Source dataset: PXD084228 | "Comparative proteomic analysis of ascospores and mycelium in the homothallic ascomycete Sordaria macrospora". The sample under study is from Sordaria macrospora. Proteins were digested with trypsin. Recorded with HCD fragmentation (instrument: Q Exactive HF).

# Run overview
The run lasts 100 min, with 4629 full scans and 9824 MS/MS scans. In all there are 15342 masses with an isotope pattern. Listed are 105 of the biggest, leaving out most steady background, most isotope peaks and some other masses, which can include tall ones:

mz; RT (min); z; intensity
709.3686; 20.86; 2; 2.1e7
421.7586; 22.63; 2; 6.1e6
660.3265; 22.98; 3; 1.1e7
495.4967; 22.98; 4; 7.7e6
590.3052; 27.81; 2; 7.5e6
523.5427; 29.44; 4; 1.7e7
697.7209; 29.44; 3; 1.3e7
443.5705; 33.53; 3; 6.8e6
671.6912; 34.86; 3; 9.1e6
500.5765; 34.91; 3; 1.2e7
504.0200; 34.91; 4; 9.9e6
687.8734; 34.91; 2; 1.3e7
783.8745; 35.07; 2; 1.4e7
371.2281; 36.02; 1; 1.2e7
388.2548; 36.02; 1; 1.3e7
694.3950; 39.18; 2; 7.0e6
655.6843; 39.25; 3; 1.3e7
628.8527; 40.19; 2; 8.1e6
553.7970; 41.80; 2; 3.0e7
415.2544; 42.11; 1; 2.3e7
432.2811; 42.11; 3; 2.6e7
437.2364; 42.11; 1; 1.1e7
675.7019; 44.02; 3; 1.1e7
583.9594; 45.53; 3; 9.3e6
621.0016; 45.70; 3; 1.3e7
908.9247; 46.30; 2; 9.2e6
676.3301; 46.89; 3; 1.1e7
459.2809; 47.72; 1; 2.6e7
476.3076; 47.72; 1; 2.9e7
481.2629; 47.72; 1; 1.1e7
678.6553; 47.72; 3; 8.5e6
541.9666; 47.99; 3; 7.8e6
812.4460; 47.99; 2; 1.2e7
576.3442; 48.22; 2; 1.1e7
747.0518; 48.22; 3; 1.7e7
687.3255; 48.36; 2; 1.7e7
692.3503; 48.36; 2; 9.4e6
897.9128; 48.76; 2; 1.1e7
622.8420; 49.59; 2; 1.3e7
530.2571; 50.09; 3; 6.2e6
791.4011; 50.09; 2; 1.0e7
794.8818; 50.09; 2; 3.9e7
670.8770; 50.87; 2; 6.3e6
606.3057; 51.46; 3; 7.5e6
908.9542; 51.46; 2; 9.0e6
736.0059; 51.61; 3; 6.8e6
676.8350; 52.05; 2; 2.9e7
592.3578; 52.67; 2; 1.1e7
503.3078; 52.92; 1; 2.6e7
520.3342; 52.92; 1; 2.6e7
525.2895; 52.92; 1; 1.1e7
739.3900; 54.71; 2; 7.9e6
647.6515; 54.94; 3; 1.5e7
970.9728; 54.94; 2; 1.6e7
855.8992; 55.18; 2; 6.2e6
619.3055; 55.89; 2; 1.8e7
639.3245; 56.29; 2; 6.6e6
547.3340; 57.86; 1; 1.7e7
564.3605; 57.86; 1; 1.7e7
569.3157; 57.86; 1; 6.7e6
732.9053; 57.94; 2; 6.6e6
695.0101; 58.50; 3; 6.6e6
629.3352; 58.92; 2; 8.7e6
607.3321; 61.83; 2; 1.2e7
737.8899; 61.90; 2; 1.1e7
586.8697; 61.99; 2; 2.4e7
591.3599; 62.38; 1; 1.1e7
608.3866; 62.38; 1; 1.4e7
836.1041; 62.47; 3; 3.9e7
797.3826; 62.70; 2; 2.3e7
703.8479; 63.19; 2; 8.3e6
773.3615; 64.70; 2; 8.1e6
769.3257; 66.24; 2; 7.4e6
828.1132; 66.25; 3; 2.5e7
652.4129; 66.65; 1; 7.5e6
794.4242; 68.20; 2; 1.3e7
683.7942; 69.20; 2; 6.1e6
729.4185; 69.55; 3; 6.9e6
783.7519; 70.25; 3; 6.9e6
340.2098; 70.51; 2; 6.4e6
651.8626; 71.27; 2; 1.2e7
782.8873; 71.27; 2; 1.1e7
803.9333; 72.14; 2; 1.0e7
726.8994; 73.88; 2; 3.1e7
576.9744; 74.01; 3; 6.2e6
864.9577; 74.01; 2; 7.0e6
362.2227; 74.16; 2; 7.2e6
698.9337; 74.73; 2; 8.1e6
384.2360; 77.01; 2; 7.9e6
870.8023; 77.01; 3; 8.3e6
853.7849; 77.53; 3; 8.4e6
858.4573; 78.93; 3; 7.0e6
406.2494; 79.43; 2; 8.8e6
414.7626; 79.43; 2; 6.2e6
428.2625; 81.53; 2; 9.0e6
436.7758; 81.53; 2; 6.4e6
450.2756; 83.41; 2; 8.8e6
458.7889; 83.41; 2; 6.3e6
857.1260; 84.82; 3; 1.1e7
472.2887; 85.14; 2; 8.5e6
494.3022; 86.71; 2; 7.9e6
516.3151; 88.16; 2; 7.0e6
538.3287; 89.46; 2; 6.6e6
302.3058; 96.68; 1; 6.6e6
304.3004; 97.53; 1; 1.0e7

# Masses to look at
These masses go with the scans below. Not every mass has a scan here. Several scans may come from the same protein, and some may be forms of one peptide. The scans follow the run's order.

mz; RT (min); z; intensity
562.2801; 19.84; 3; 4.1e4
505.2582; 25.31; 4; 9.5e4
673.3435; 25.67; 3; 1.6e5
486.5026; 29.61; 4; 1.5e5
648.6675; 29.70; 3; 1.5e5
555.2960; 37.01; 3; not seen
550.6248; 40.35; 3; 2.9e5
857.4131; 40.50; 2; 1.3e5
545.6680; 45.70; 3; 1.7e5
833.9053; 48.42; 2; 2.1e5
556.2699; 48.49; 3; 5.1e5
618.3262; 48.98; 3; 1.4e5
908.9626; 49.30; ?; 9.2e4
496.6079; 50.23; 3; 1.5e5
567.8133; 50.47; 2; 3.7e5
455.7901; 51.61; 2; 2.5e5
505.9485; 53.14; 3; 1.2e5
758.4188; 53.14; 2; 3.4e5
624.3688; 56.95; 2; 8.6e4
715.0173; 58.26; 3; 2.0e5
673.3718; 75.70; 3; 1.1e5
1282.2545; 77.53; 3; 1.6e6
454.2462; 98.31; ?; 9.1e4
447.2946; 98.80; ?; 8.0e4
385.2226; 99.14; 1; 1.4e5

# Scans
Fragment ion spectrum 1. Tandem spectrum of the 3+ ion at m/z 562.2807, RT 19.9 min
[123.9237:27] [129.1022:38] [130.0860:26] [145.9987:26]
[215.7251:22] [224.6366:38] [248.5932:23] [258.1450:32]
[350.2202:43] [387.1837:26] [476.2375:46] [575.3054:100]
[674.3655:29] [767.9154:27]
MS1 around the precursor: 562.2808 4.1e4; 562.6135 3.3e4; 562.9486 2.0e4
Assignment: LVHVEGDNM[+15.9949]VVAEEK
Posterior probability: 90%
Ion assignments:
[123.9237:27] [unassigned] [129.1022:38] [y1-H2O+] [130.0860:26] [y1-NH3+] [145.9987:26] [unassigned]
[215.7251:22] [unassigned] [224.6366:38] [unassigned] [248.5932:23] [unassigned] [258.1450:32] [y2-H2O+]
[350.2202:43] [b3+] [387.1837:26] [y3-H2O+] [476.2375:46] [y4+] [575.3054:100] [y5+]
[674.3655:29] [y6+] [767.9154:27] [unassigned]

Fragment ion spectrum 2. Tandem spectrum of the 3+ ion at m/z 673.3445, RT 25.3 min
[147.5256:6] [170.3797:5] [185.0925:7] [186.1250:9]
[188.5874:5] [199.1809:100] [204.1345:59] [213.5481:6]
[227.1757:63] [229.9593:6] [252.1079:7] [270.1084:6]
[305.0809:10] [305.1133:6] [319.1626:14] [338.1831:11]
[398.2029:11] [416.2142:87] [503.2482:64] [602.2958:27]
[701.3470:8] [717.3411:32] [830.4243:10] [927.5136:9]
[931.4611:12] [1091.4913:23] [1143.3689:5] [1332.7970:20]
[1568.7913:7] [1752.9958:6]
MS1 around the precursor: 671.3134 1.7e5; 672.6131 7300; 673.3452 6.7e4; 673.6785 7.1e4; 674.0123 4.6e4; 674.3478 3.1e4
Assignment: LLVGHGHNVC[+57.0215]TLDVSPDGK
Posterior probability: 99%
Ion assignments:
[147.5256:6] [unassigned] [170.3797:5] [unassigned] [185.0925:7] [internal-SP] [186.1250:9] [y2-H2O+]
[188.5874:5] [unassigned] [199.1809:100] [a2+] [204.1345:59] [y2+] [213.5481:6] [unassigned]
[227.1757:63] [b2+] [229.9593:6] [unassigned] [252.1079:7] [internal-HN] [270.1084:6] [internal-PDG]
[305.0809:10] [unassigned] [305.1133:6] [unassigned] [319.1626:14] [y3+] [338.1831:11] [unassigned]
[398.2029:11] [y4-H2O+] [416.2142:87] [y4+] [503.2482:64] [y5+] [602.2958:27] [unassigned]
[701.3470:8] [unassigned] [717.3411:32] [y7+] [830.4243:10] [y8+] [927.5136:9] [b9+]
[931.4611:12] [y9+] [1091.4913:23] [y10+] [1143.3689:5] [unassigned] [1332.7970:20] [unassigned]
[1568.7913:7] [unassigned] [1752.9958:6] [unassigned]

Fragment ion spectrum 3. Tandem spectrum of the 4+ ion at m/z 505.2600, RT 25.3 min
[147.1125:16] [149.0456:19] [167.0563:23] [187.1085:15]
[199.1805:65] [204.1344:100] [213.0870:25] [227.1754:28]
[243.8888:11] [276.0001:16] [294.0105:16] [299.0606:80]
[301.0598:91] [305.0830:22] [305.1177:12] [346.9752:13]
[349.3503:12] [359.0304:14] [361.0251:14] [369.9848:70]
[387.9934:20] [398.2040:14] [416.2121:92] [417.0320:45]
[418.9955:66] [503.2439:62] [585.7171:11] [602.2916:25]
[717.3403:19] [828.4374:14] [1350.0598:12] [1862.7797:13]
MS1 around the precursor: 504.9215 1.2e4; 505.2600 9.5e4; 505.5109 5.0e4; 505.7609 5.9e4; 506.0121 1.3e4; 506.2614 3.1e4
The same neutral mass as scan 2, at another charge and at about the same time. The peaks in common include that scan's b2+, y2+, y4+, y5+ and y7+.
Assignment: LLVGHGHNVC[+57.0215]TLDVSPDGK
Posterior probability: 90%
Ion assignments:
[147.1125:16] [y1+] [149.0456:19] [unassigned] [167.0563:23] [unassigned] [187.1085:15] [y2-NH3+]
[199.1805:65] [a2+] [204.1344:100] [y2+] [213.0870:25] [internal-PD] [227.1754:28] [b2+]
[243.8888:11] [unassigned] [276.0001:16] [unassigned] [294.0105:16] [unassigned] [299.0606:80] [unassigned]
[301.0598:91] [unassigned] [305.0830:22] [unassigned] [305.1177:12] [unassigned] [346.9752:13] [unassigned]
[349.3503:12] [unassigned] [359.0304:14] [unassigned] [361.0251:14] [unassigned] [369.9848:70] [unassigned]
[387.9934:20] [unassigned] [398.2040:14] [y4-H2O+] [416.2121:92] [y4+] [417.0320:45] [unassigned]
[418.9955:66] [unassigned] [503.2439:62] [y5+] [585.7171:11] [unassigned] [602.2916:25] [unassigned]
[717.3403:19] [y7+] [828.4374:14] [b8+] [1350.0598:12] [unassigned] [1862.7797:13] [unassigned]

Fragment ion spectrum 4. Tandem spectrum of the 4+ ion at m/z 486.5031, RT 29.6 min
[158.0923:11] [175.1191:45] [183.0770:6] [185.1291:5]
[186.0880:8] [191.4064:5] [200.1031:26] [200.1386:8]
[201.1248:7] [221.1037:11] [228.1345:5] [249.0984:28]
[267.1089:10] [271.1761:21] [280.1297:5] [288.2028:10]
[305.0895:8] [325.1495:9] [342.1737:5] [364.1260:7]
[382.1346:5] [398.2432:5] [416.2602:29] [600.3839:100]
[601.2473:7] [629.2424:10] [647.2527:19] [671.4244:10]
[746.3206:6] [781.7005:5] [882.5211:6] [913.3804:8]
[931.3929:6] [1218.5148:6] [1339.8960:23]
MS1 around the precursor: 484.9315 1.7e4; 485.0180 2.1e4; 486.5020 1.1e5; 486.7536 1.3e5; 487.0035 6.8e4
Assignment: EHDQHVANLNNAIAQLR
Posterior probability: 99%
Ion assignments:
[158.0923:11] [y1-NH3+] [175.1191:45] [y1+] [183.0770:6] [unassigned] [185.1291:5] [internal-AI]
[186.0880:8] [internal-AN] [191.4064:5] [unassigned] [200.1031:26] [internal-AQ] [200.1386:8] [internal-NL-CO]
[201.1248:7] [unassigned] [221.1037:11] [unassigned] [228.1345:5] [internal-NL] [249.0984:28] [b2-H2O+]
[267.1089:10] [b2+] [271.1761:21] [y2-NH3+] [280.1297:5] [unassigned] [288.2028:10] [y2+]
[305.0895:8] [unassigned] [325.1495:9] [unassigned] [342.1737:5] [unassigned] [364.1260:7] [b3-H2O+]
[382.1346:5] [b3+] [398.2432:5] [unassigned] [416.2602:29] [y3+] [600.3839:100] [y5+]
[601.2473:7] [unassigned] [629.2424:10] [b5-H2O+] [647.2527:19] [b5+] [671.4244:10] [y6+]
[746.3206:6] [b6+] [781.7005:5] [unassigned] [882.5211:6] [unassigned] [913.3804:8] [b8-H2O+]
[931.3929:6] [b8+] [1218.5148:6] [unassigned] [1339.8960:23] [unassigned]

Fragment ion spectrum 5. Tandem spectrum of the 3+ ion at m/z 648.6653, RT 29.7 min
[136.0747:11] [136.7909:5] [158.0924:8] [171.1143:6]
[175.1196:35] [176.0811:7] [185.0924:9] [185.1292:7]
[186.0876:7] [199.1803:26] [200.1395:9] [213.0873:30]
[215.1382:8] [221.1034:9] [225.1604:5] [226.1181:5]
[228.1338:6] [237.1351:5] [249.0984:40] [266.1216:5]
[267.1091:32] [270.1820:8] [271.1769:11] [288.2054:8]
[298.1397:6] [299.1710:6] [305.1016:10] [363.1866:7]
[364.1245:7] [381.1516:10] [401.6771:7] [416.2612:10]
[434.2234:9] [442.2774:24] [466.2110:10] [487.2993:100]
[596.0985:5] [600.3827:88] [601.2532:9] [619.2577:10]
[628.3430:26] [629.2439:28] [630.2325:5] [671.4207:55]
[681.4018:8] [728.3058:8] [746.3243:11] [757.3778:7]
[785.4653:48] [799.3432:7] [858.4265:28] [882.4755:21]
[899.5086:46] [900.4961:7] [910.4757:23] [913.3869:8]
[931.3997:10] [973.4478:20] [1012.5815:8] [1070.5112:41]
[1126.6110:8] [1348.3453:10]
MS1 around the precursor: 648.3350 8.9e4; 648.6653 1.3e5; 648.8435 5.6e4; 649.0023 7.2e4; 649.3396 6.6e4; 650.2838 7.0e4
Assignment: EHDQHVANLNNAIAQLR via the M+1 peak
Posterior probability: 95%
Ion assignments:
[136.0747:11] [unassigned] [136.7909:5] [unassigned] [158.0924:8] [y1-NH3+] [171.1143:6] [internal-VA]
[175.1196:35] [y1+] [176.0811:7] [unassigned] [185.0924:9] [unassigned] [185.1292:7] [internal-AI]
[186.0876:7] [internal-AN] [199.1803:26] [unassigned] [200.1395:9] [internal-NL-CO] [213.0873:30] [unassigned]
[215.1382:8] [unassigned] [221.1034:9] [unassigned] [225.1604:5] [unassigned] [226.1181:5] [unassigned]
[228.1338:6] [internal-NL] [237.1351:5] [internal-HV] [249.0984:40] [b2-H2O+] [266.1216:5] [unassigned]
[267.1091:32] [b2+] [270.1820:8] [unassigned] [271.1769:11] [y2-NH3+] [288.2054:8] [y2+]
[298.1397:6] [unassigned] [299.1710:6] [internal-ANL] [305.1016:10] [unassigned] [363.1866:7] [unassigned]
[364.1245:7] [b3-H2O+] [381.1516:10] [internal-HDQ] [401.6771:7] [unassigned] [416.2612:10] [y3+]
[434.2234:9] [unassigned] [442.2774:24] [unassigned] [466.2110:10] [b8++] [487.2993:100] [y4+]
[596.0985:5] [unassigned] [600.3827:88] [y5+] [601.2532:9] [unassigned] [619.2577:10] [unassigned]
[628.3430:26] [unassigned] [629.2439:28] [b5-H2O+] [630.2325:5] [b5-NH3+] [671.4207:55] [y6+]
[681.4018:8] [unassigned] [728.3058:8] [b6-H2O+] [746.3243:11] [b6+] [757.3778:7] [unassigned]
[785.4653:48] [y7+] [799.3432:7] [b7-H2O+] [858.4265:28] [unassigned] [882.4755:21] [y8-NH3+]
[899.5086:46] [y8+] [900.4961:7] [unassigned] [910.4757:23] [unassigned] [913.3869:8] [b8-H2O+]
[931.3997:10] [b8+] [973.4478:20] [unassigned] [1012.5815:8] [y9+] [1070.5112:41] [unassigned]
[1126.6110:8] [unassigned] [1348.3453:10] [unassigned]

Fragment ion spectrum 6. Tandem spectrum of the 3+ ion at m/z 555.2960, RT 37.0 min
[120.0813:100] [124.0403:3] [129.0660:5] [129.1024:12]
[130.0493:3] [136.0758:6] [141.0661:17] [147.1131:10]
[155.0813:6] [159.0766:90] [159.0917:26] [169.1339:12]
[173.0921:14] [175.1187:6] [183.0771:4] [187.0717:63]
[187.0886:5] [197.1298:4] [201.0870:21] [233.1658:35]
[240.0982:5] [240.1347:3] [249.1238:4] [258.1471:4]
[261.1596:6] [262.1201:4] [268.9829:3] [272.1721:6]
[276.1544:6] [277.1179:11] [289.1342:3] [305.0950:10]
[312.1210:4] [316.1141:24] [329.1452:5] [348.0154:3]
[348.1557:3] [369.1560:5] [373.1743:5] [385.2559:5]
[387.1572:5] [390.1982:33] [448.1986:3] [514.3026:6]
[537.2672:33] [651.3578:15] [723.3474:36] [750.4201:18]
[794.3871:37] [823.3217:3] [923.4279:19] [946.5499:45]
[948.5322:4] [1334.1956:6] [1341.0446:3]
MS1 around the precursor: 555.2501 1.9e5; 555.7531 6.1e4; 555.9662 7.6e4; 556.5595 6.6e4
Assignment: LFEAEQPVVHELPR
Posterior probability: 90%
Ion assignments:
[120.0813:100] [imm. F] [124.0403:3] [unassigned] [129.0660:5] [unassigned] [129.1024:12] [unassigned]
[130.0493:3] [unassigned] [136.0758:6] [unassigned] [141.0661:17] [unassigned] [147.1131:10] [unassigned]
[155.0813:6] [unassigned] [159.0766:90] [unassigned] [159.0917:26] [unassigned] [169.1339:12] [unassigned]
[173.0921:14] [unassigned] [175.1187:6] [y1+] [183.0771:4] [unassigned] [187.0717:63] [unassigned]
[187.0886:5] [unassigned] [197.1298:4] [unassigned] [201.0870:21] [unassigned] [233.1658:35] [a2+]
[240.0982:5] [unassigned] [240.1347:3] [unassigned] [249.1238:4] [unassigned] [258.1471:4] [unassigned]
[261.1596:6] [b2+] [262.1201:4] [unassigned] [268.9829:3] [unassigned] [272.1721:6] [y2+]
[276.1544:6] [unassigned] [277.1179:11] [unassigned] [289.1342:3] [unassigned] [305.0950:10] [unassigned]
[312.1210:4] [unassigned] [316.1141:24] [unassigned] [329.1452:5] [internal-AEQ] [348.0154:3] [unassigned]
[348.1557:3] [internal-FEA] [369.1560:5] [unassigned] [373.1743:5] [unassigned] [385.2559:5] [y3+]
[387.1572:5] [unassigned] [390.1982:33] [b3+] [448.1986:3] [unassigned] [514.3026:6] [y4+]
[537.2672:33] [unassigned] [651.3578:15] [y5+] [723.3474:36] [unassigned] [750.4201:18] [y6+]
[794.3871:37] [unassigned] [823.3217:3] [unassigned] [923.4279:19] [unassigned] [946.5499:45] [y8+]
[948.5322:4] [unassigned] [1334.1956:6] [unassigned] [1341.0446:3] [unassigned]

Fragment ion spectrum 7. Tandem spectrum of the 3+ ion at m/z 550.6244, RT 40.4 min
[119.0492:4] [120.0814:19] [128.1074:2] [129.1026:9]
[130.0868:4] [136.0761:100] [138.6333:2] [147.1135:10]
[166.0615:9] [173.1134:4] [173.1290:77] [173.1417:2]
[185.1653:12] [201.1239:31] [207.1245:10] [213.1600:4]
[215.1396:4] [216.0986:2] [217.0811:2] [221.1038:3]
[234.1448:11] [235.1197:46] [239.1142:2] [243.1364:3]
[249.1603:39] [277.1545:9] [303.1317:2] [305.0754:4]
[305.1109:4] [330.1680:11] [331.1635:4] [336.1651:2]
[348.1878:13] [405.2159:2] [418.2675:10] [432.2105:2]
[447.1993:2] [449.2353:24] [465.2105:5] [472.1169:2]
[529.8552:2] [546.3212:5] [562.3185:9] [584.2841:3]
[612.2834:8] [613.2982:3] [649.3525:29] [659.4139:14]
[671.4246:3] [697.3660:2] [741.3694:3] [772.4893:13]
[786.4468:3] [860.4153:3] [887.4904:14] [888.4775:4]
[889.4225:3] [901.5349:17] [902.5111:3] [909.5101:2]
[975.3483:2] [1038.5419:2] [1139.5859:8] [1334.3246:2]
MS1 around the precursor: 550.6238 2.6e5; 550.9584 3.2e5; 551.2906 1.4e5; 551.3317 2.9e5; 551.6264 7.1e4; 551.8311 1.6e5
Assignment: YLPHTEFLSLTNSK
Posterior probability: 99%
Ion assignments:
[119.0492:4] [unassigned] [120.0814:19] [imm. F] [128.1074:2] [unassigned] [129.1026:9] [y1-H2O+]
[130.0868:4] [y1-NH3+] [136.0761:100] [imm. Y] [138.6333:2] [unassigned] [147.1135:10] [y1+]
[166.0615:9] [unassigned] [173.1134:4] [unassigned] [173.1290:77] [unassigned] [173.1417:2] [unassigned]
[185.1653:12] [unassigned] [201.1239:31] [unassigned] [207.1245:10] [internal-PH-CO] [213.1600:4] [unassigned]
[215.1396:4] [internal-LT] [216.0986:2] [internal-TN] [217.0811:2] [unassigned] [221.1038:3] [internal-HT-H2O]
[234.1448:11] [y2+] [235.1197:46] [internal-PH] [239.1142:2] [internal-HT] [243.1364:3] [unassigned]
[249.1603:39] [a2+] [277.1545:9] [b2+] [303.1317:2] [internal-TNS] [305.0754:4] [unassigned]
[305.1109:4] [unassigned] [330.1680:11] [unassigned] [331.1635:4] [y3-NH3+] [336.1651:2] [internal-PHT]
[348.1878:13] [y3+] [405.2159:2] [unassigned] [418.2675:10] [unassigned] [432.2105:2] [y4-NH3+]
[447.1993:2] [unassigned] [449.2353:24] [y4+] [465.2105:5] [internal-PHTE] [472.1169:2] [unassigned]
[529.8552:2] [unassigned] [546.3212:5] [unassigned] [562.3185:9] [y5+] [584.2841:3] [unassigned]
[612.2834:8] [unassigned] [613.2982:3] [unassigned] [649.3525:29] [y6+] [659.4139:14] [unassigned]
[671.4246:3] [unassigned] [697.3660:2] [unassigned] [741.3694:3] [unassigned] [772.4893:13] [unassigned]
[786.4468:3] [unassigned] [860.4153:3] [unassigned] [887.4904:14] [unassigned] [888.4775:4] [unassigned]
[889.4225:3] [unassigned] [901.5349:17] [unassigned] [902.5111:3] [unassigned] [909.5101:2] [y8+]
[975.3483:2] [unassigned] [1038.5419:2] [y9+] [1139.5859:8] [y10+] [1334.3246:2] [unassigned]
Looks chimeric with: SLEILQTAVK, 2+, precursor 551.33. Ions: b2+ 201.1239, b3+ 330.1680, y4+ 418.2675, y5+ 546.3212, y7+ 772.4893, y8+ 901.5349

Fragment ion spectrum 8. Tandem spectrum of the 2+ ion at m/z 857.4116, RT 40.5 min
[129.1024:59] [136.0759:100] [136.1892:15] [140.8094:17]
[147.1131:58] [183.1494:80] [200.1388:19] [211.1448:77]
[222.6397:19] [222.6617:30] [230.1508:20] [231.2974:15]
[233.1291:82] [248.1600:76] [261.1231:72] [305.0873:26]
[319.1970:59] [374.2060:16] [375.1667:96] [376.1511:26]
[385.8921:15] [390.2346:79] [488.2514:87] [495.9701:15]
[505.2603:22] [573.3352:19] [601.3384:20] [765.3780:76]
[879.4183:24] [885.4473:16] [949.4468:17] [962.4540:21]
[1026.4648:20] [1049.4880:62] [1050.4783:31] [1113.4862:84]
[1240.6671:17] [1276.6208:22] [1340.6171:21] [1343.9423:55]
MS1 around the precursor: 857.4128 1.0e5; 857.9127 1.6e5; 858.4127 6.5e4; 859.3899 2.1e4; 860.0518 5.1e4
Assignment: LPYNLSM[+15.9949]NPYDAATK
Posterior probability: 99%
Ion assignments:
[129.1024:59] [y1-H2O+] [136.0759:100] [imm. Y] [136.1892:15] [unassigned] [140.8094:17] [unassigned]
[147.1131:58] [y1+] [183.1494:80] [a2+] [200.1388:19] [unassigned] [211.1448:77] [b2+]
[222.6397:19] [unassigned] [222.6617:30] [unassigned] [230.1508:20] [y2-H2O+] [231.2974:15] [unassigned]
[233.1291:82] [internal-PY-CO] [248.1600:76] [y2+] [261.1231:72] [internal-PY] [305.0873:26] [unassigned]
[319.1970:59] [y3+] [374.2060:16] [b3+] [375.1667:96] [internal-PYN] [376.1511:26] [internal-PYD]
[385.8921:15] [unassigned] [390.2346:79] [y4+] [488.2514:87] [b4+] [495.9701:15] [unassigned]
[505.2603:22] [y5+] [573.3352:19] [unassigned] [601.3384:20] [b5+] [765.3780:76] [y7+]
[879.4183:24] [y8+] [885.4473:16] [b8-CH4SO+] [949.4468:17] [b8+] [962.4540:21] [y9-CH4SO+]
[1026.4648:20] [y9+] [1049.4880:62] [y10-CH4SO+] [1050.4783:31] [unassigned] [1113.4862:84] [y10+]
[1240.6671:17] [unassigned] [1276.6208:22] [y12-CH4SO+] [1340.6171:21] [y12+] [1343.9423:55] [unassigned]

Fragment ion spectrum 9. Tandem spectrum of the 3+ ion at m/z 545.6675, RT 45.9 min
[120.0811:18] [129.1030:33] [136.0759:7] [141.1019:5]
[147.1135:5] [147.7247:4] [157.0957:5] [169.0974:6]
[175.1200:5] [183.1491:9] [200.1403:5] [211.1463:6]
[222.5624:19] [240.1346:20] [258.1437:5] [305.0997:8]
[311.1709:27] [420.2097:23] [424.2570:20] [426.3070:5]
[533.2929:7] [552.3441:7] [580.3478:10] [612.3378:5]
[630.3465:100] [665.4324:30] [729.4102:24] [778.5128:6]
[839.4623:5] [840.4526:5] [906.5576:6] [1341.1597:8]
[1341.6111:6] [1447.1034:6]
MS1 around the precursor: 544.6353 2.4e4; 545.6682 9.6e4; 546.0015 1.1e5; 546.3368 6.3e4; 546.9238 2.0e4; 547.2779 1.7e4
Assignment: LKIPAAAIQVPLGSEK
Posterior probability: 90%
Ion assignments:
[120.0811:18] [unassigned] [129.1030:33] [y1-H2O+] [136.0759:7] [unassigned] [141.1019:5] [internal-PA-CO]
[147.1135:5] [y1+] [147.7247:4] [unassigned] [157.0957:5] [unassigned] [169.0974:6] [internal-PA]
[175.1200:5] [unassigned] [183.1491:9] [internal-IP-CO] [200.1403:5] [unassigned] [211.1463:6] [internal-IP]
[222.5624:19] [unassigned] [240.1346:20] [internal-PAA] [258.1437:5] [y2-H2O+] [305.0997:8] [unassigned]
[311.1709:27] [internal-PAAA] [420.2097:23] [y4+] [424.2570:20] [internal-PAAAI] [426.3070:5] [unassigned]
[533.2929:7] [y5+] [552.3441:7] [unassigned] [580.3478:10] [unassigned] [612.3378:5] [y6-H2O+]
[630.3465:100] [y6+] [665.4324:30] [b7+] [729.4102:24] [y7+] [778.5128:6] [b8+]
[839.4623:5] [y8-H2O+] [840.4526:5] [y8-NH3+] [906.5576:6] [unassigned] [1341.1597:8] [unassigned]
[1341.6111:6] [unassigned] [1447.1034:6] [unassigned]

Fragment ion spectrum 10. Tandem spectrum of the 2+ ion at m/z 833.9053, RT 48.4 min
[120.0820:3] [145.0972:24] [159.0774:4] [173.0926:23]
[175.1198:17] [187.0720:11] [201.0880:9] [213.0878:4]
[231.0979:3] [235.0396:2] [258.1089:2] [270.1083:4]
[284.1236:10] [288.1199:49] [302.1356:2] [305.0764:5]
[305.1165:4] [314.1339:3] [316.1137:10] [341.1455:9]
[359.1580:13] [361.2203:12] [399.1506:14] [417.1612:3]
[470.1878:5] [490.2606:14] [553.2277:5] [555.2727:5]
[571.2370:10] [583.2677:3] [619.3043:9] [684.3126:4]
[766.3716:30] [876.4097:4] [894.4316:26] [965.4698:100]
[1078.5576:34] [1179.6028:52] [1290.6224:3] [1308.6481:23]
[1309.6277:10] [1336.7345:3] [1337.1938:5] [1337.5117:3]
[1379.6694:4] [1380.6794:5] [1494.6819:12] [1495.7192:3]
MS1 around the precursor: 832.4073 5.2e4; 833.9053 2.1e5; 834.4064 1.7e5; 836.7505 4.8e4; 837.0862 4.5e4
Assignment: TADAETIAQFEESVR
Posterior probability: 99%
Ion assignments:
[120.0820:3] [imm. F] [145.0972:24] [a2+] [159.0774:4] [internal-AD-CO] [173.0926:23] [b2+]
[175.1198:17] [y1+] [187.0720:11] [internal-AD] [201.0880:9] [internal-AE] [213.0878:4] [internal-ET-H2O]
[231.0979:3] [internal-ET] [235.0396:2] [unassigned] [258.1089:2] [internal-ADA] [270.1083:4] [b3-H2O+]
[284.1236:10] [internal-AET-H2O] [288.1199:49] [b3+] [302.1356:2] [internal-AET] [305.0764:5] [unassigned]
[305.1165:4] [unassigned] [314.1339:3] [unassigned] [316.1137:10] [internal-DAE] [341.1455:9] [b4-H2O+]
[359.1580:13] [b4+] [361.2203:12] [y3+] [399.1506:14] [unassigned] [417.1612:3] [internal-DAET]
[470.1878:5] [b5-H2O+] [490.2606:14] [y4+] [553.2277:5] [unassigned] [555.2727:5] [unassigned]
[571.2370:10] [b6-H2O+] [583.2677:3] [unassigned] [619.3043:9] [y5+] [684.3126:4] [b7-H2O+]
[766.3716:30] [y6+] [876.4097:4] [y7-H2O+] [894.4316:26] [y7+] [965.4698:100] [y8+]
[1078.5576:34] [y9+] [1179.6028:52] [y10+] [1290.6224:3] [y11-H2O+] [1308.6481:23] [y11+]
[1309.6277:10] [unassigned] [1336.7345:3] [unassigned] [1337.1938:5] [unassigned] [1337.5117:3] [unassigned]
[1379.6694:4] [y12+] [1380.6794:5] [y12+ isotope] [1494.6819:12] [unassigned] [1495.7192:3] [unassigned]

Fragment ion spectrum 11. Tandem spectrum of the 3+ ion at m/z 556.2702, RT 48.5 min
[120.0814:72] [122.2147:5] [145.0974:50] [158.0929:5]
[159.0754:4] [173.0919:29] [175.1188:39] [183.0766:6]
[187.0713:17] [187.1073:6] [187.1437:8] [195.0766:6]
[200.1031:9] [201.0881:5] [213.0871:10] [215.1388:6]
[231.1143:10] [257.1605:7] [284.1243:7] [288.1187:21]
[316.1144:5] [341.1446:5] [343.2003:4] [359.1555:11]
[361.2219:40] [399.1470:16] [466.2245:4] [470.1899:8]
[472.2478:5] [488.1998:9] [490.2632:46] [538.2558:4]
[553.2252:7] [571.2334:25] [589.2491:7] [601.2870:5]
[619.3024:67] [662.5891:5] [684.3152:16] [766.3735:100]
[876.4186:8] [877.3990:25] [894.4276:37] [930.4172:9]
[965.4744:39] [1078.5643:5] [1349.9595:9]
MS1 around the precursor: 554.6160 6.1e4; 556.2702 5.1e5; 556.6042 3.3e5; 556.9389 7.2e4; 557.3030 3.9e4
The same neutral mass as scan 10, in a different charge state and at about the same time. Shared peaks include scan 10's y1+, y3+, y4+, y5+, y6+, y7+, y8+ and y9+.
Assignment: TADAETIAQFEESVR
Posterior probability: 99%
Ion assignments:
[120.0814:72] [imm. F] [122.2147:5] [unassigned] [145.0974:50] [a2+] [158.0929:5] [y1-NH3+]
[159.0754:4] [internal-AD-CO] [173.0919:29] [b2+] [175.1188:39] [y1+] [183.0766:6] [internal-AE-H2O]
[187.0713:17] [internal-AD] [187.1073:6] [internal-SV] [187.1437:8] [internal-TI-CO] [195.0766:6] [unassigned]
[200.1031:9] [internal-AQ] [201.0881:5] [internal-AE] [213.0871:10] [unassigned] [215.1388:6] [internal-TI]
[231.1143:10] [unassigned] [257.1605:7] [y2-NH3+] [284.1243:7] [unassigned] [288.1187:21] [b3+]
[316.1144:5] [internal-DAE] [341.1446:5] [b4-H2O+] [343.2003:4] [unassigned] [359.1555:11] [b4+]
[361.2219:40] [y3+] [399.1470:16] [unassigned] [466.2245:4] [unassigned] [470.1899:8] [b5-H2O+]
[472.2478:5] [y4-H2O+] [488.1998:9] [b5+] [490.2632:46] [y4+] [538.2558:4] [unassigned]
[553.2252:7] [unassigned] [571.2334:25] [b6-H2O+] [589.2491:7] [b6+] [601.2870:5] [y5-H2O+]
[619.3024:67] [y5+] [662.5891:5] [unassigned] [684.3152:16] [b7-H2O+] [766.3735:100] [y6+]
[876.4186:8] [y7-H2O+] [877.3990:25] [y7-NH3+] [894.4276:37] [y7+] [930.4172:9] [unassigned]
[965.4744:39] [y8+] [1078.5643:5] [y9+] [1349.9595:9] [unassigned]

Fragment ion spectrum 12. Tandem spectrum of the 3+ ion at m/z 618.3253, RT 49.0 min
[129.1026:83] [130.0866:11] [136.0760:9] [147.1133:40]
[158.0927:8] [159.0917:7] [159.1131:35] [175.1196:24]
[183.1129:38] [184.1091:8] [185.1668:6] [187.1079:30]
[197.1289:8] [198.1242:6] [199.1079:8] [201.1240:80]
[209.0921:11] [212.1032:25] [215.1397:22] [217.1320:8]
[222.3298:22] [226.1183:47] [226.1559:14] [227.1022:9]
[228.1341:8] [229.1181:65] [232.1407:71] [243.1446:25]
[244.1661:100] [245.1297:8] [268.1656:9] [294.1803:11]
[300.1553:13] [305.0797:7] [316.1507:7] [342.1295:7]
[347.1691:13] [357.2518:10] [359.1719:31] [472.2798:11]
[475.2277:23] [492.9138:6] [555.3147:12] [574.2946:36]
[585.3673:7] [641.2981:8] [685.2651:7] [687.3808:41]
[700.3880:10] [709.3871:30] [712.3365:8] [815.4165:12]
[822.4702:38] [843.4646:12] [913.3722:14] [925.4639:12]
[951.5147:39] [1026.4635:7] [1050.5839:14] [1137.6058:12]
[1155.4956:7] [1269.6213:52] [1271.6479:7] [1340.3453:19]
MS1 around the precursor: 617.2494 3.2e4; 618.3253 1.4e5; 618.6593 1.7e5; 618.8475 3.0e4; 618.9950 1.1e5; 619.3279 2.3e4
Assignment: IDLNKPEDIDDIDLPK
Posterior probability: 99%
Ion assignments:
[129.1026:83] [y1-H2O+] [130.0866:11] [y1-NH3+] [136.0760:9] [unassigned] [147.1133:40] [y1+]
[158.0927:8] [unassigned] [159.0917:7] [unassigned] [159.1131:35] [unassigned] [175.1196:24] [unassigned]
[183.1129:38] [unassigned] [184.1091:8] [unassigned] [185.1668:6] [unassigned] [187.1079:30] [unassigned]
[197.1289:8] [unassigned] [198.1242:6] [unassigned] [199.1079:8] [unassigned] [201.1240:80] [a2+]
[209.0921:11] [unassigned] [212.1032:25] [unassigned] [215.1397:22] [unassigned] [217.1320:8] [unassigned]
[222.3298:22] [unassigned] [226.1183:47] [unassigned] [226.1559:14] [y2-H2O+] [227.1022:9] [unassigned]
[228.1341:8] [unassigned] [229.1181:65] [b2+] [232.1407:71] [unassigned] [243.1446:25] [unassigned]
[244.1661:100] [y2+] [245.1297:8] [unassigned] [268.1656:9] [unassigned] [294.1803:11] [unassigned]
[300.1553:13] [unassigned] [305.0797:7] [unassigned] [316.1507:7] [unassigned] [342.1295:7] [internal-PED]
[347.1691:13] [unassigned] [357.2518:10] [y3+] [359.1719:31] [unassigned] [472.2798:11] [y4+]
[475.2277:23] [unassigned] [492.9138:6] [unassigned] [555.3147:12] [unassigned] [574.2946:36] [unassigned]
[585.3673:7] [y5+] [641.2981:8] [unassigned] [685.2651:7] [internal-PEDIDD] [687.3808:41] [unassigned]
[700.3880:10] [y6+] [709.3871:30] [unassigned] [712.3365:8] [unassigned] [815.4165:12] [y7+]
[822.4702:38] [unassigned] [843.4646:12] [unassigned] [913.3722:14] [unassigned] [925.4639:12] [b8+]
[951.5147:39] [unassigned] [1026.4635:7] [unassigned] [1050.5839:14] [unassigned] [1137.6058:12] [unassigned]
[1155.4956:7] [unassigned] [1269.6213:52] [y11+] [1271.6479:7] [unassigned] [1340.3453:19] [unassigned]

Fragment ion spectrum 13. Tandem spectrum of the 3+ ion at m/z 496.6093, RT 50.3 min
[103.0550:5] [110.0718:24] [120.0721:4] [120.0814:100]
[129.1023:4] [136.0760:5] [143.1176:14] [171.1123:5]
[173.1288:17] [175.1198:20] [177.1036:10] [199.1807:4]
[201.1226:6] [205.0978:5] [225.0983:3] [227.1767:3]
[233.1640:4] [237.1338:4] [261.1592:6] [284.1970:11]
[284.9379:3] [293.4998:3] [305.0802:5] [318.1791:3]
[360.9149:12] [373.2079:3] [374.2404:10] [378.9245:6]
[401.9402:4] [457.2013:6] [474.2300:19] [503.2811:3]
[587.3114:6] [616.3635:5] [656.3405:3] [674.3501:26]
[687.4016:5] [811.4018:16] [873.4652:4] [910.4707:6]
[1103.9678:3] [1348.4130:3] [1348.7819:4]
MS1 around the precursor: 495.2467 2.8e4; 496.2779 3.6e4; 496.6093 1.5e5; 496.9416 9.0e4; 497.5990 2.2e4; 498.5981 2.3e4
Assignment: FGILFVHSIPSDR
Posterior probability: 90%
Ion assignments:
[103.0550:5] [unassigned] [110.0718:24] [imm. H] [120.0721:4] [unassigned] [120.0814:100] [imm. F]
[129.1023:4] [unassigned] [136.0760:5] [unassigned] [143.1176:14] [internal-GI-CO] [171.1123:5] [internal-GI]
[173.1288:17] [internal-SI-CO] [175.1198:20] [y1+] [177.1036:10] [a2+] [199.1807:4] [internal-IL-CO]
[201.1226:6] [internal-SI] [205.0978:5] [b2+] [225.0983:3] [internal-HS] [227.1767:3] [internal-IL]
[233.1640:4] [internal-LF-CO] [237.1338:4] [internal-VH] [261.1592:6] [internal-LF] [284.1970:11] [internal-GIL]
[284.9379:3] [unassigned] [293.4998:3] [unassigned] [305.0802:5] [unassigned] [318.1791:3] [b3+]
[360.9149:12] [unassigned] [373.2079:3] [unassigned] [374.2404:10] [internal-ILF] [378.9245:6] [unassigned]
[401.9402:4] [unassigned] [457.2013:6] [y4-NH3+] [474.2300:19] [y4+] [503.2811:3] [unassigned]
[587.3114:6] [y5+] [616.3635:5] [unassigned] [656.3405:3] [y6-H2O+] [674.3501:26] [y6+]
[687.4016:5] [unassigned] [811.4018:16] [y7+] [873.4652:4] [unassigned] [910.4707:6] [y8+]
[1103.9678:3] [unassigned] [1348.4130:3] [unassigned] [1348.7819:4] [unassigned]

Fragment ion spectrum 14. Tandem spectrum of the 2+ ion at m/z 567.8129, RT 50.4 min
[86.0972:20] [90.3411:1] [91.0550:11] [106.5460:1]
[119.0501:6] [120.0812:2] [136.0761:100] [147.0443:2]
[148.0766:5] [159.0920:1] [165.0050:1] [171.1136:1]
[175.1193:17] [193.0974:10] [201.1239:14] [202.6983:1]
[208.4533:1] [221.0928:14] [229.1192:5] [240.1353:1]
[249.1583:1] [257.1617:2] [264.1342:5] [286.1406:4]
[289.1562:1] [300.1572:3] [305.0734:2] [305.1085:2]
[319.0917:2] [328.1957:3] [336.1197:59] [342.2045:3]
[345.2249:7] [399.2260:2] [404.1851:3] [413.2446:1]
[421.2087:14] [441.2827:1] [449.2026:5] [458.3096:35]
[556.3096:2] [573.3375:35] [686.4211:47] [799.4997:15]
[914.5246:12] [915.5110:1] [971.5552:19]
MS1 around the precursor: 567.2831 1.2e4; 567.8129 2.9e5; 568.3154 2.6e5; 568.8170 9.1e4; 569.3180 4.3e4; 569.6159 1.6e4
Assignment: YGDIIDIAVR
Posterior probability: 99%
Ion assignments:
[86.0972:20] [imm. L/I] [90.3411:1] [unassigned] [91.0550:11] [unassigned] [106.5460:1] [unassigned]
[119.0501:6] [unassigned] [120.0812:2] [unassigned] [136.0761:100] [imm. Y] [147.0443:2] [unassigned]
[148.0766:5] [unassigned] [159.0920:1] [unassigned] [165.0050:1] [unassigned] [171.1136:1] [internal-AV]
[175.1193:17] [y1+] [193.0974:10] [a2+] [201.1239:14] [internal-DI-CO] [202.6983:1] [unassigned]
[208.4533:1] [unassigned] [221.0928:14] [b2+] [229.1192:5] [internal-DI] [240.1353:1] [unassigned]
[249.1583:1] [unassigned] [257.1617:2] [y2-NH3+] [264.1342:5] [unassigned] [286.1406:4] [internal-GDI]
[289.1562:1] [unassigned] [300.1572:3] [internal-DIA] [305.0734:2] [unassigned] [305.1085:2] [unassigned]
[319.0917:2] [unassigned] [328.1957:3] [y3-NH3+] [336.1197:59] [b3+] [342.2045:3] [internal-DII]
[345.2249:7] [y3+] [399.2260:2] [internal-GDII] [404.1851:3] [unassigned] [413.2446:1] [unassigned]
[421.2087:14] [a4+] [441.2827:1] [y4-NH3+] [449.2026:5] [b4+] [458.3096:35] [y4+]
[556.3096:2] [y5-NH3+] [573.3375:35] [y5+] [686.4211:47] [y6+] [799.4997:15] [y7+]
[914.5246:12] [y8+] [915.5110:1] [unassigned] [971.5552:19] [y9+]

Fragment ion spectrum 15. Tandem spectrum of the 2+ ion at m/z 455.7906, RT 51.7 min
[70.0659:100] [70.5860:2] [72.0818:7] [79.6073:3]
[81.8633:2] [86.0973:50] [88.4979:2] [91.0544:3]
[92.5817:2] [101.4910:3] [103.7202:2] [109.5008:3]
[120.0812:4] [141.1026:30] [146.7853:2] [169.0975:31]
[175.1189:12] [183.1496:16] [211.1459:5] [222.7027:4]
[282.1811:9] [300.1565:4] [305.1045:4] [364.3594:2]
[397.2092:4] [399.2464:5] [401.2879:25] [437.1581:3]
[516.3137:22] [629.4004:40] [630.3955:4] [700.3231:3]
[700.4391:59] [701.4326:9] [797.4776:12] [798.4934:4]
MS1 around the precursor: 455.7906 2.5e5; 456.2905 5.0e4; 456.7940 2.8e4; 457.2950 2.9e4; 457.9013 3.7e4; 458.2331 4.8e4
Assignment: LPALDILR
Posterior probability: 99%
Ion assignments:
[70.0659:100] [imm. P] [70.5860:2] [unassigned] [72.0818:7] [unassigned] [79.6073:3] [unassigned]
[81.8633:2] [unassigned] [86.0973:50] [imm. L/I] [88.4979:2] [unassigned] [91.0544:3] [unassigned]
[92.5817:2] [unassigned] [101.4910:3] [unassigned] [103.7202:2] [unassigned] [109.5008:3] [unassigned]
[120.0812:4] [unassigned] [141.1026:30] [internal-PA-CO] [146.7853:2] [unassigned] [169.0975:31] [internal-PA]
[175.1189:12] [y1+] [183.1496:16] [a2+] [211.1459:5] [b2+] [222.7027:4] [unassigned]
[282.1811:9] [b3+] [300.1565:4] [internal-ALD] [305.1045:4] [unassigned] [364.3594:2] [unassigned]
[397.2092:4] [internal-PALD] [399.2464:5] [y7++] [401.2879:25] [y3+] [437.1581:3] [unassigned]
[516.3137:22] [y4+] [629.4004:40] [y5+] [630.3955:4] [unassigned] [700.3231:3] [unassigned]
[700.4391:59] [y6+] [701.4326:9] [unassigned] [797.4776:12] [y7+] [798.4934:4] [unassigned]

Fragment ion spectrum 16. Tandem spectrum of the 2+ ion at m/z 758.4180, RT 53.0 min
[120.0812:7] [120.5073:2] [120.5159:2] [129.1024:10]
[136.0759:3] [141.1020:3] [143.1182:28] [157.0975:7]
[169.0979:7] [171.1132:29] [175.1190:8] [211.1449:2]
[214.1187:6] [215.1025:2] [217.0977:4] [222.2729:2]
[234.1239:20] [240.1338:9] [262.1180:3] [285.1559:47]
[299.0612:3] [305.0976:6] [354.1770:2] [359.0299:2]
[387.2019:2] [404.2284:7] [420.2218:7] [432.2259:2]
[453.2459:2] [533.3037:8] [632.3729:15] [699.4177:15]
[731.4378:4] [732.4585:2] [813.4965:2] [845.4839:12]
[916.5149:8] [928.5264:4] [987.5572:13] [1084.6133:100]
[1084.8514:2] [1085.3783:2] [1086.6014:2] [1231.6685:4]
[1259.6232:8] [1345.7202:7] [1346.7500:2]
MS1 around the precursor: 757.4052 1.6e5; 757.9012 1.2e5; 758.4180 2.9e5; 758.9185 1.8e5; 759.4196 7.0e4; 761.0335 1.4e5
Assignment: AVNFPAANVVLSASR
Posterior probability: 99%
Ion assignments:
[120.0812:7] [imm. F] [120.5073:2] [unassigned] [120.5159:2] [unassigned] [129.1024:10] [unassigned]
[136.0759:3] [unassigned] [141.1020:3] [internal-PA-CO] [143.1182:28] [a2+] [157.0975:7] [unassigned]
[169.0979:7] [internal-PA] [171.1132:29] [b2+] [175.1190:8] [y1+] [211.1449:2] [unassigned]
[214.1187:6] [internal-VN] [215.1025:2] [unassigned] [217.0977:4] [unassigned] [222.2729:2] [unassigned]
[234.1239:20] [internal-NF-CO] [240.1338:9] [internal-PAA] [262.1180:3] [internal-NF] [285.1559:47] [b3+]
[299.0612:3] [unassigned] [305.0976:6] [unassigned] [354.1770:2] [internal-PAAN] [359.0299:2] [unassigned]
[387.2019:2] [internal-FPAA] [404.2284:7] [a4+] [420.2218:7] [y4+] [432.2259:2] [b4+]
[453.2459:2] [internal-PAANV] [533.3037:8] [y5+] [632.3729:15] [y6+] [699.4177:15] [unassigned]
[731.4378:4] [y7+] [732.4585:2] [unassigned] [813.4965:2] [unassigned] [845.4839:12] [y8+]
[916.5149:8] [y9+] [928.5264:4] [unassigned] [987.5572:13] [y10+] [1084.6133:100] [y11+]
[1084.8514:2] [unassigned] [1085.3783:2] [unassigned] [1086.6014:2] [unassigned] [1231.6685:4] [y12+]
[1259.6232:8] [unassigned] [1345.7202:7] [y13+] [1346.7500:2] [unassigned]

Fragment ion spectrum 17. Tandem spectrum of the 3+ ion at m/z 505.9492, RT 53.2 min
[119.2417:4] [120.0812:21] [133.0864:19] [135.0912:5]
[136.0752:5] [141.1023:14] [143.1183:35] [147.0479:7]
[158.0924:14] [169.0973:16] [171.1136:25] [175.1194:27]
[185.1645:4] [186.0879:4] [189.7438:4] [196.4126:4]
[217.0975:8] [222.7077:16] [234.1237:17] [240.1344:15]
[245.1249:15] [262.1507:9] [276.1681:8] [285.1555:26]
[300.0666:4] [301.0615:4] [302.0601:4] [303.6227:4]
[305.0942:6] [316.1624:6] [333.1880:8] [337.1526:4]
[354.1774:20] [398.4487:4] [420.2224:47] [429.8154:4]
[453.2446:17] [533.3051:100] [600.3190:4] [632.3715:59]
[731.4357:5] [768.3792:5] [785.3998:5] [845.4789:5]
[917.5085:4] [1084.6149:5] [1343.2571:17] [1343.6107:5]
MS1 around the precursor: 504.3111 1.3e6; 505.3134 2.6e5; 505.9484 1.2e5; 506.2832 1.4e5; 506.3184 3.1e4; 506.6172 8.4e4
Same neutral mass as scan 16, in a different charge state and at about the same time. Shared peaks include that scan's b3+, y1+, y4+, y5+, y6+, y7+, y8+ and y11+.
Assignment: AVNFPAANVVLSASR
Posterior probability: 99%
Ion assignments:
[119.2417:4] [unassigned] [120.0812:21] [imm. F] [133.0864:19] [unassigned] [135.0912:5] [unassigned]
[136.0752:5] [unassigned] [141.1023:14] [internal-PA-CO] [143.1183:35] [a2+] [147.0479:7] [unassigned]
[158.0924:14] [y1-NH3+] [169.0973:16] [internal-PA] [171.1136:25] [b2+] [175.1194:27] [y1+]
[185.1645:4] [unassigned] [186.0879:4] [internal-AN] [189.7438:4] [unassigned] [196.4126:4] [unassigned]
[217.0975:8] [unassigned] [222.7077:16] [unassigned] [234.1237:17] [unassigned] [240.1344:15] [internal-PAA]
[245.1249:15] [y2-NH3+] [262.1507:9] [y2+] [276.1681:8] [unassigned] [285.1555:26] [b3+]
[300.0666:4] [unassigned] [301.0615:4] [unassigned] [302.0601:4] [unassigned] [303.6227:4] [unassigned]
[305.0942:6] [unassigned] [316.1624:6] [y3-NH3+] [333.1880:8] [y3+] [337.1526:4] [unassigned]
[354.1774:20] [internal-PAAN] [398.4487:4] [unassigned] [420.2224:47] [y4+] [429.8154:4] [unassigned]
[453.2446:17] [internal-PAANV] [533.3051:100] [y5+] [600.3190:4] [b6+] [632.3715:59] [y6+]
[731.4357:5] [y7+] [768.3792:5] [b8-NH3+] [785.3998:5] [b8+] [845.4789:5] [y8+]
[917.5085:4] [unassigned] [1084.6149:5] [y11+] [1343.2571:17] [unassigned] [1343.6107:5] [unassigned]

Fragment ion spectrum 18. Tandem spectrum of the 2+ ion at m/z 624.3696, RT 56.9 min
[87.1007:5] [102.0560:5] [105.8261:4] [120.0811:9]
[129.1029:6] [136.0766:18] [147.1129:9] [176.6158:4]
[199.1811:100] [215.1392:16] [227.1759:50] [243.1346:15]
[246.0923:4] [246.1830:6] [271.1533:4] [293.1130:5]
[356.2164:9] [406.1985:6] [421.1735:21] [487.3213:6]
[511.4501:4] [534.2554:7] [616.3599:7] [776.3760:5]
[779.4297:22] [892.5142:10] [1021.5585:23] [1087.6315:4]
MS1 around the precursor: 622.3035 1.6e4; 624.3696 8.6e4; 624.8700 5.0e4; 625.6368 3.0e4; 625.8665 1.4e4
Assignment: LLELYEQIVK
Posterior probability: 99%
Ion assignments:
[87.1007:5] [unassigned] [102.0560:5] [imm. E] [105.8261:4] [unassigned] [120.0811:9] [unassigned]
[129.1029:6] [y1-H2O+] [136.0766:18] [imm. Y] [147.1129:9] [y1+] [176.6158:4] [unassigned]
[199.1811:100] [a2+] [215.1392:16] [internal-LE-CO] [227.1759:50] [b2+] [243.1346:15] [internal-LE]
[246.0923:4] [unassigned] [246.1830:6] [y2+] [271.1533:4] [unassigned] [293.1130:5] [internal-YE]
[356.2164:9] [b3+] [406.1985:6] [internal-ELY] [421.1735:21] [internal-YEQ] [487.3213:6] [y4+]
[511.4501:4] [unassigned] [534.2554:7] [internal-LYEQ] [616.3599:7] [y5+] [776.3760:5] [unassigned]
[779.4297:22] [y6+] [892.5142:10] [y7+] [1021.5585:23] [y8+] [1087.6315:4] [unassigned]

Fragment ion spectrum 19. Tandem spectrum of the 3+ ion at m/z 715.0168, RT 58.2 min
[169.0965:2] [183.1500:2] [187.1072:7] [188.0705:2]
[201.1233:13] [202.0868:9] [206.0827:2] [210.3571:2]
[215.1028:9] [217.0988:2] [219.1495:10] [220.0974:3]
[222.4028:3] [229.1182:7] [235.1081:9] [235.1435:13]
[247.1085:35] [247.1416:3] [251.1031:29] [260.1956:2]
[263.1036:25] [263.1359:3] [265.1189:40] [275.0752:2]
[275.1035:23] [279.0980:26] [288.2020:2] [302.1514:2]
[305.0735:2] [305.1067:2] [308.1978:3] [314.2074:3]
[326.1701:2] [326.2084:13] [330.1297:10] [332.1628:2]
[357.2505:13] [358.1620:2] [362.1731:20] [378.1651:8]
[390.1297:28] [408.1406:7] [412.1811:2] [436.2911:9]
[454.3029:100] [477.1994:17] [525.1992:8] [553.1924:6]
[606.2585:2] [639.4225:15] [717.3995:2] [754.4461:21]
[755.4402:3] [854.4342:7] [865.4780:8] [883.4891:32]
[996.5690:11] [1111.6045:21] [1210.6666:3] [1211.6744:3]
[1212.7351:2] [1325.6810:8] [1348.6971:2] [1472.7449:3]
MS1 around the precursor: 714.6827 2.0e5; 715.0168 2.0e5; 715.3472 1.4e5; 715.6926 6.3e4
Assignment: EYDYVFDVDIEDGKPPLK via the M+1 peak
Posterior probability: 99%
Ion assignments:
[169.0965:2] [unassigned] [183.1500:2] [unassigned] [187.1072:7] [internal-DV-CO] [188.0705:2] [unassigned]
[201.1233:13] [internal-DI-CO] [202.0868:9] [unassigned] [206.0827:2] [unassigned] [210.3571:2] [unassigned]
[215.1028:9] [internal-DV] [217.0988:2] [unassigned] [219.1495:10] [unassigned] [220.0974:3] [unassigned]
[222.4028:3] [unassigned] [229.1182:7] [internal-DI] [235.1081:9] [internal-FD-CO] [235.1435:13] [unassigned]
[247.1085:35] [unassigned] [247.1416:3] [unassigned] [251.1031:29] [internal-YD-CO] [260.1956:2] [y2+]
[263.1036:25] [internal-FD] [263.1359:3] [unassigned] [265.1189:40] [a2+] [275.0752:2] [unassigned]
[275.1035:23] [b2-H2O+] [279.0980:26] [internal-YD] [288.2020:2] [unassigned] [302.1514:2] [unassigned]
[305.0735:2] [unassigned] [305.1067:2] [unassigned] [308.1978:3] [internal-PPL] [314.2074:3] [unassigned]
[326.1701:2] [unassigned] [326.2084:13] [unassigned] [330.1297:10] [internal-DVD] [332.1628:2] [unassigned]
[357.2505:13] [y3+] [358.1620:2] [internal-DIE] [362.1731:20] [internal-VFD] [378.1651:8] [internal-DYV]
[390.1297:28] [b3-H2O+] [408.1406:7] [b3+] [412.1811:2] [unassigned] [436.2911:9] [y4-H2O+]
[454.3029:100] [y4+] [477.1994:17] [internal-FDVD] [525.1992:8] [unassigned] [553.1924:6] [b4-H2O+]
[606.2585:2] [unassigned] [639.4225:15] [y6+] [717.3995:2] [unassigned] [754.4461:21] [y7+]
[755.4402:3] [unassigned] [854.4342:7] [unassigned] [865.4780:8] [y8-H2O+] [883.4891:32] [y8+]
[996.5690:11] [y9+] [1111.6045:21] [y10+] [1210.6666:3] [y11+] [1211.6744:3] [y11+ isotope]
[1212.7351:2] [unassigned] [1325.6810:8] [y12+] [1348.6971:2] [unassigned] [1472.7449:3] [y13+]

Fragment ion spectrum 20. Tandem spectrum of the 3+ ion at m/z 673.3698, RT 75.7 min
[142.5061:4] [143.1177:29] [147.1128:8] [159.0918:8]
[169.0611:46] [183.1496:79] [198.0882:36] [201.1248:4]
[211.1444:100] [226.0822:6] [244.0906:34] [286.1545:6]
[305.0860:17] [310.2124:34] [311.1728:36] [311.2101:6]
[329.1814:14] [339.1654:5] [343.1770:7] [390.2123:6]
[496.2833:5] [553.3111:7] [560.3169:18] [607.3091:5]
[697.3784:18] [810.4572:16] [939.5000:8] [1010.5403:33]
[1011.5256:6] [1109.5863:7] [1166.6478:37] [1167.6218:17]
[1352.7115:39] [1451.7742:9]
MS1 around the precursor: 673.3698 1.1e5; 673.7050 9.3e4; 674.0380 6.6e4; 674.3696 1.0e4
Assignment: EGGIPLVWGVAELHGLGWK
Posterior probability: 99%
Ion assignments:
[142.5061:4] [unassigned] [143.1177:29] [unassigned] [147.1128:8] [y1+] [159.0918:8] [imm. W]
[169.0611:46] [b2-H2O+] [183.1496:79] [internal-IP-CO] [198.0882:36] [unassigned] [201.1248:4] [unassigned]
[211.1444:100] [internal-IP] [226.0822:6] [b3-H2O+] [244.0906:34] [b3+] [286.1545:6] [internal-VW]
[305.0860:17] [unassigned] [310.2124:34] [internal-PLV] [311.1728:36] [unassigned] [311.2101:6] [unassigned]
[329.1814:14] [unassigned] [339.1654:5] [b4-H2O+] [343.1770:7] [internal-VWG] [390.2123:6] [y3+]
[496.2833:5] [unassigned] [553.3111:7] [internal-PLVWG] [560.3169:18] [y5+] [607.3091:5] [unassigned]
[697.3784:18] [y6+] [810.4572:16] [y7+] [939.5000:8] [y8+] [1010.5403:33] [y9+]
[1011.5256:6] [unassigned] [1109.5863:7] [unassigned] [1166.6478:37] [y11+] [1167.6218:17] [unassigned]
[1352.7115:39] [y12+] [1451.7742:9] [y13+]

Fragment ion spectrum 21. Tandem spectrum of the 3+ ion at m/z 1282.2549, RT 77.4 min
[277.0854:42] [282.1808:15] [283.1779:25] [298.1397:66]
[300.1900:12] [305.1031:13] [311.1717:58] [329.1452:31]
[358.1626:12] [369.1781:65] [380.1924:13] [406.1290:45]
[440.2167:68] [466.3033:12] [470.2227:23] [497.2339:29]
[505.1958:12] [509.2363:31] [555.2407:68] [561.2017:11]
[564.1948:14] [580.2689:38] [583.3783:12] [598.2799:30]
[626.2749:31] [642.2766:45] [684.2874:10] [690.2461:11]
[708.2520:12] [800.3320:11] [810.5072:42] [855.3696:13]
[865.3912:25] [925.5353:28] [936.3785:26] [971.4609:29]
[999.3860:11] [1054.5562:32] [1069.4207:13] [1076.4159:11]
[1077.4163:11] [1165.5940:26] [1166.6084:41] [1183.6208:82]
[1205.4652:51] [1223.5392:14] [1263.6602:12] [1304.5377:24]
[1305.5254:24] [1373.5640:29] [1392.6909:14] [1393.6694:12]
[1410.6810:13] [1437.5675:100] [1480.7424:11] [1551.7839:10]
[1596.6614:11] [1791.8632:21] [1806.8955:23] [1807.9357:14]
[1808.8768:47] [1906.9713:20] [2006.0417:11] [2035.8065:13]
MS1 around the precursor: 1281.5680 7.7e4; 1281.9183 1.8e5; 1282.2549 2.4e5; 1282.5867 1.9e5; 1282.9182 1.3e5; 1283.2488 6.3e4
Assignment: unidentified

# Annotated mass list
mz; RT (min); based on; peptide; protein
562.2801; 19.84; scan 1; LVHVEGDNM[+15.9949]VVAEEK; TauD/TfdA-like domain-containing protein (A0A8S9A128)
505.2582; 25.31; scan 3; LLVGHGHNVC[+57.0215]TLDVSPDGK; Uncharacterized protein (A0A8S9A1I9)
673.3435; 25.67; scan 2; LLVGHGHNVC[+57.0215]TLDVSPDGK; Uncharacterized protein (A0A8S9A1I9)
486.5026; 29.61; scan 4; EHDQHVANLNNAIAQLR; TauD/TfdA-like domain-containing protein (A0A8S9A128)
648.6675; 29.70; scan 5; EHDQHVANLNNAIAQLR via the M+1 peak; TauD/TfdA-like domain-containing protein (A0A8S9A128)
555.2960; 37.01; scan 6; LFEAEQPVVHELPR; Pep3/Vps18/deep orange domain-containing protein (A0A8S8ZDY3)
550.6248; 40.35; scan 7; YLPHTEFLSLTNSK; Uncharacterized protein (A0A8S9A1I9)
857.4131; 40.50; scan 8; LPYNLSM[+15.9949]NPYDAATK; Uncharacterized protein (A0A8S9A1I9)
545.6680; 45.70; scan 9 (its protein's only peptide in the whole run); LKIPAAAIQVPLGSEK; MEF1 (rests on one peptide)
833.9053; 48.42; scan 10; TADAETIAQFEESVR; Uncharacterized protein (A0A8S9A1I9)
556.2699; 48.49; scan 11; TADAETIAQFEESVR; Uncharacterized protein (A0A8S9A1I9)
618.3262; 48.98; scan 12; IDLNKPEDIDDIDLPK; Pep3/Vps18/deep orange domain-containing protein (A0A8S8ZDY3)
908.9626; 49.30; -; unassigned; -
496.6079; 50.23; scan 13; FGILFVHSIPSDR; TauD/TfdA-like domain-containing protein (A0A8S9A128)
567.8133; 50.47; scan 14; YGDIIDIAVR; Uncharacterized protein (A0A8S9A1I9)
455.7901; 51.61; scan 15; LPALDILR; Uncharacterized protein (A0A8S9A1I9)
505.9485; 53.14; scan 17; AVNFPAANVVLSASR; Uncharacterized protein (A0A8S9A1I9)
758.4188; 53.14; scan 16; AVNFPAANVVLSASR; Uncharacterized protein (A0A8S9A1I9)
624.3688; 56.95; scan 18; LLELYEQIVK; TauD/TfdA-like domain-containing protein (A0A8S9A128)
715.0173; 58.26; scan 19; EYDYVFDVDIEDGKPPLK via the M+1 peak; Uncharacterized protein (A0A8S9A1I9)
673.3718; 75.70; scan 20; EGGIPLVWGVAELHGLGWK; TauD/TfdA-like domain-containing protein (A0A8S9A128)
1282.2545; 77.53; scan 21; unassigned; -
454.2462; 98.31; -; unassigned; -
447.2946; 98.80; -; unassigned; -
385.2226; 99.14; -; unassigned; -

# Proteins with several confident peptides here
- Scans 1, 4, 5, 13, 18 and 20: 5 peptides of TauD/TfdA-like domain-containing protein (SMACR_05898, A0A8S9A128). These scans cover residues 566-582, 620-629, 802-814, 978-992 and 1079-1097 of its 1197 residues.
- Scans 2, 3, 7, 8, 10, 11, 14, 15, 16, 17 and 19: 8 peptides of Uncharacterized protein (SMACR_01567, A0A8S9A1I9). These scans cover residues 20-34, 104-122, 319-333, 413-445, 504-517, 590-597 and 613-622 of its 809 residues.
- Scans 6 and 12: 2 peptides of Pep3/Vps18/deep orange domain-containing protein (SMACR_05357, A0A8S8ZDY3). These scans cover residues 63-78 and 230-243 of its 973 residues.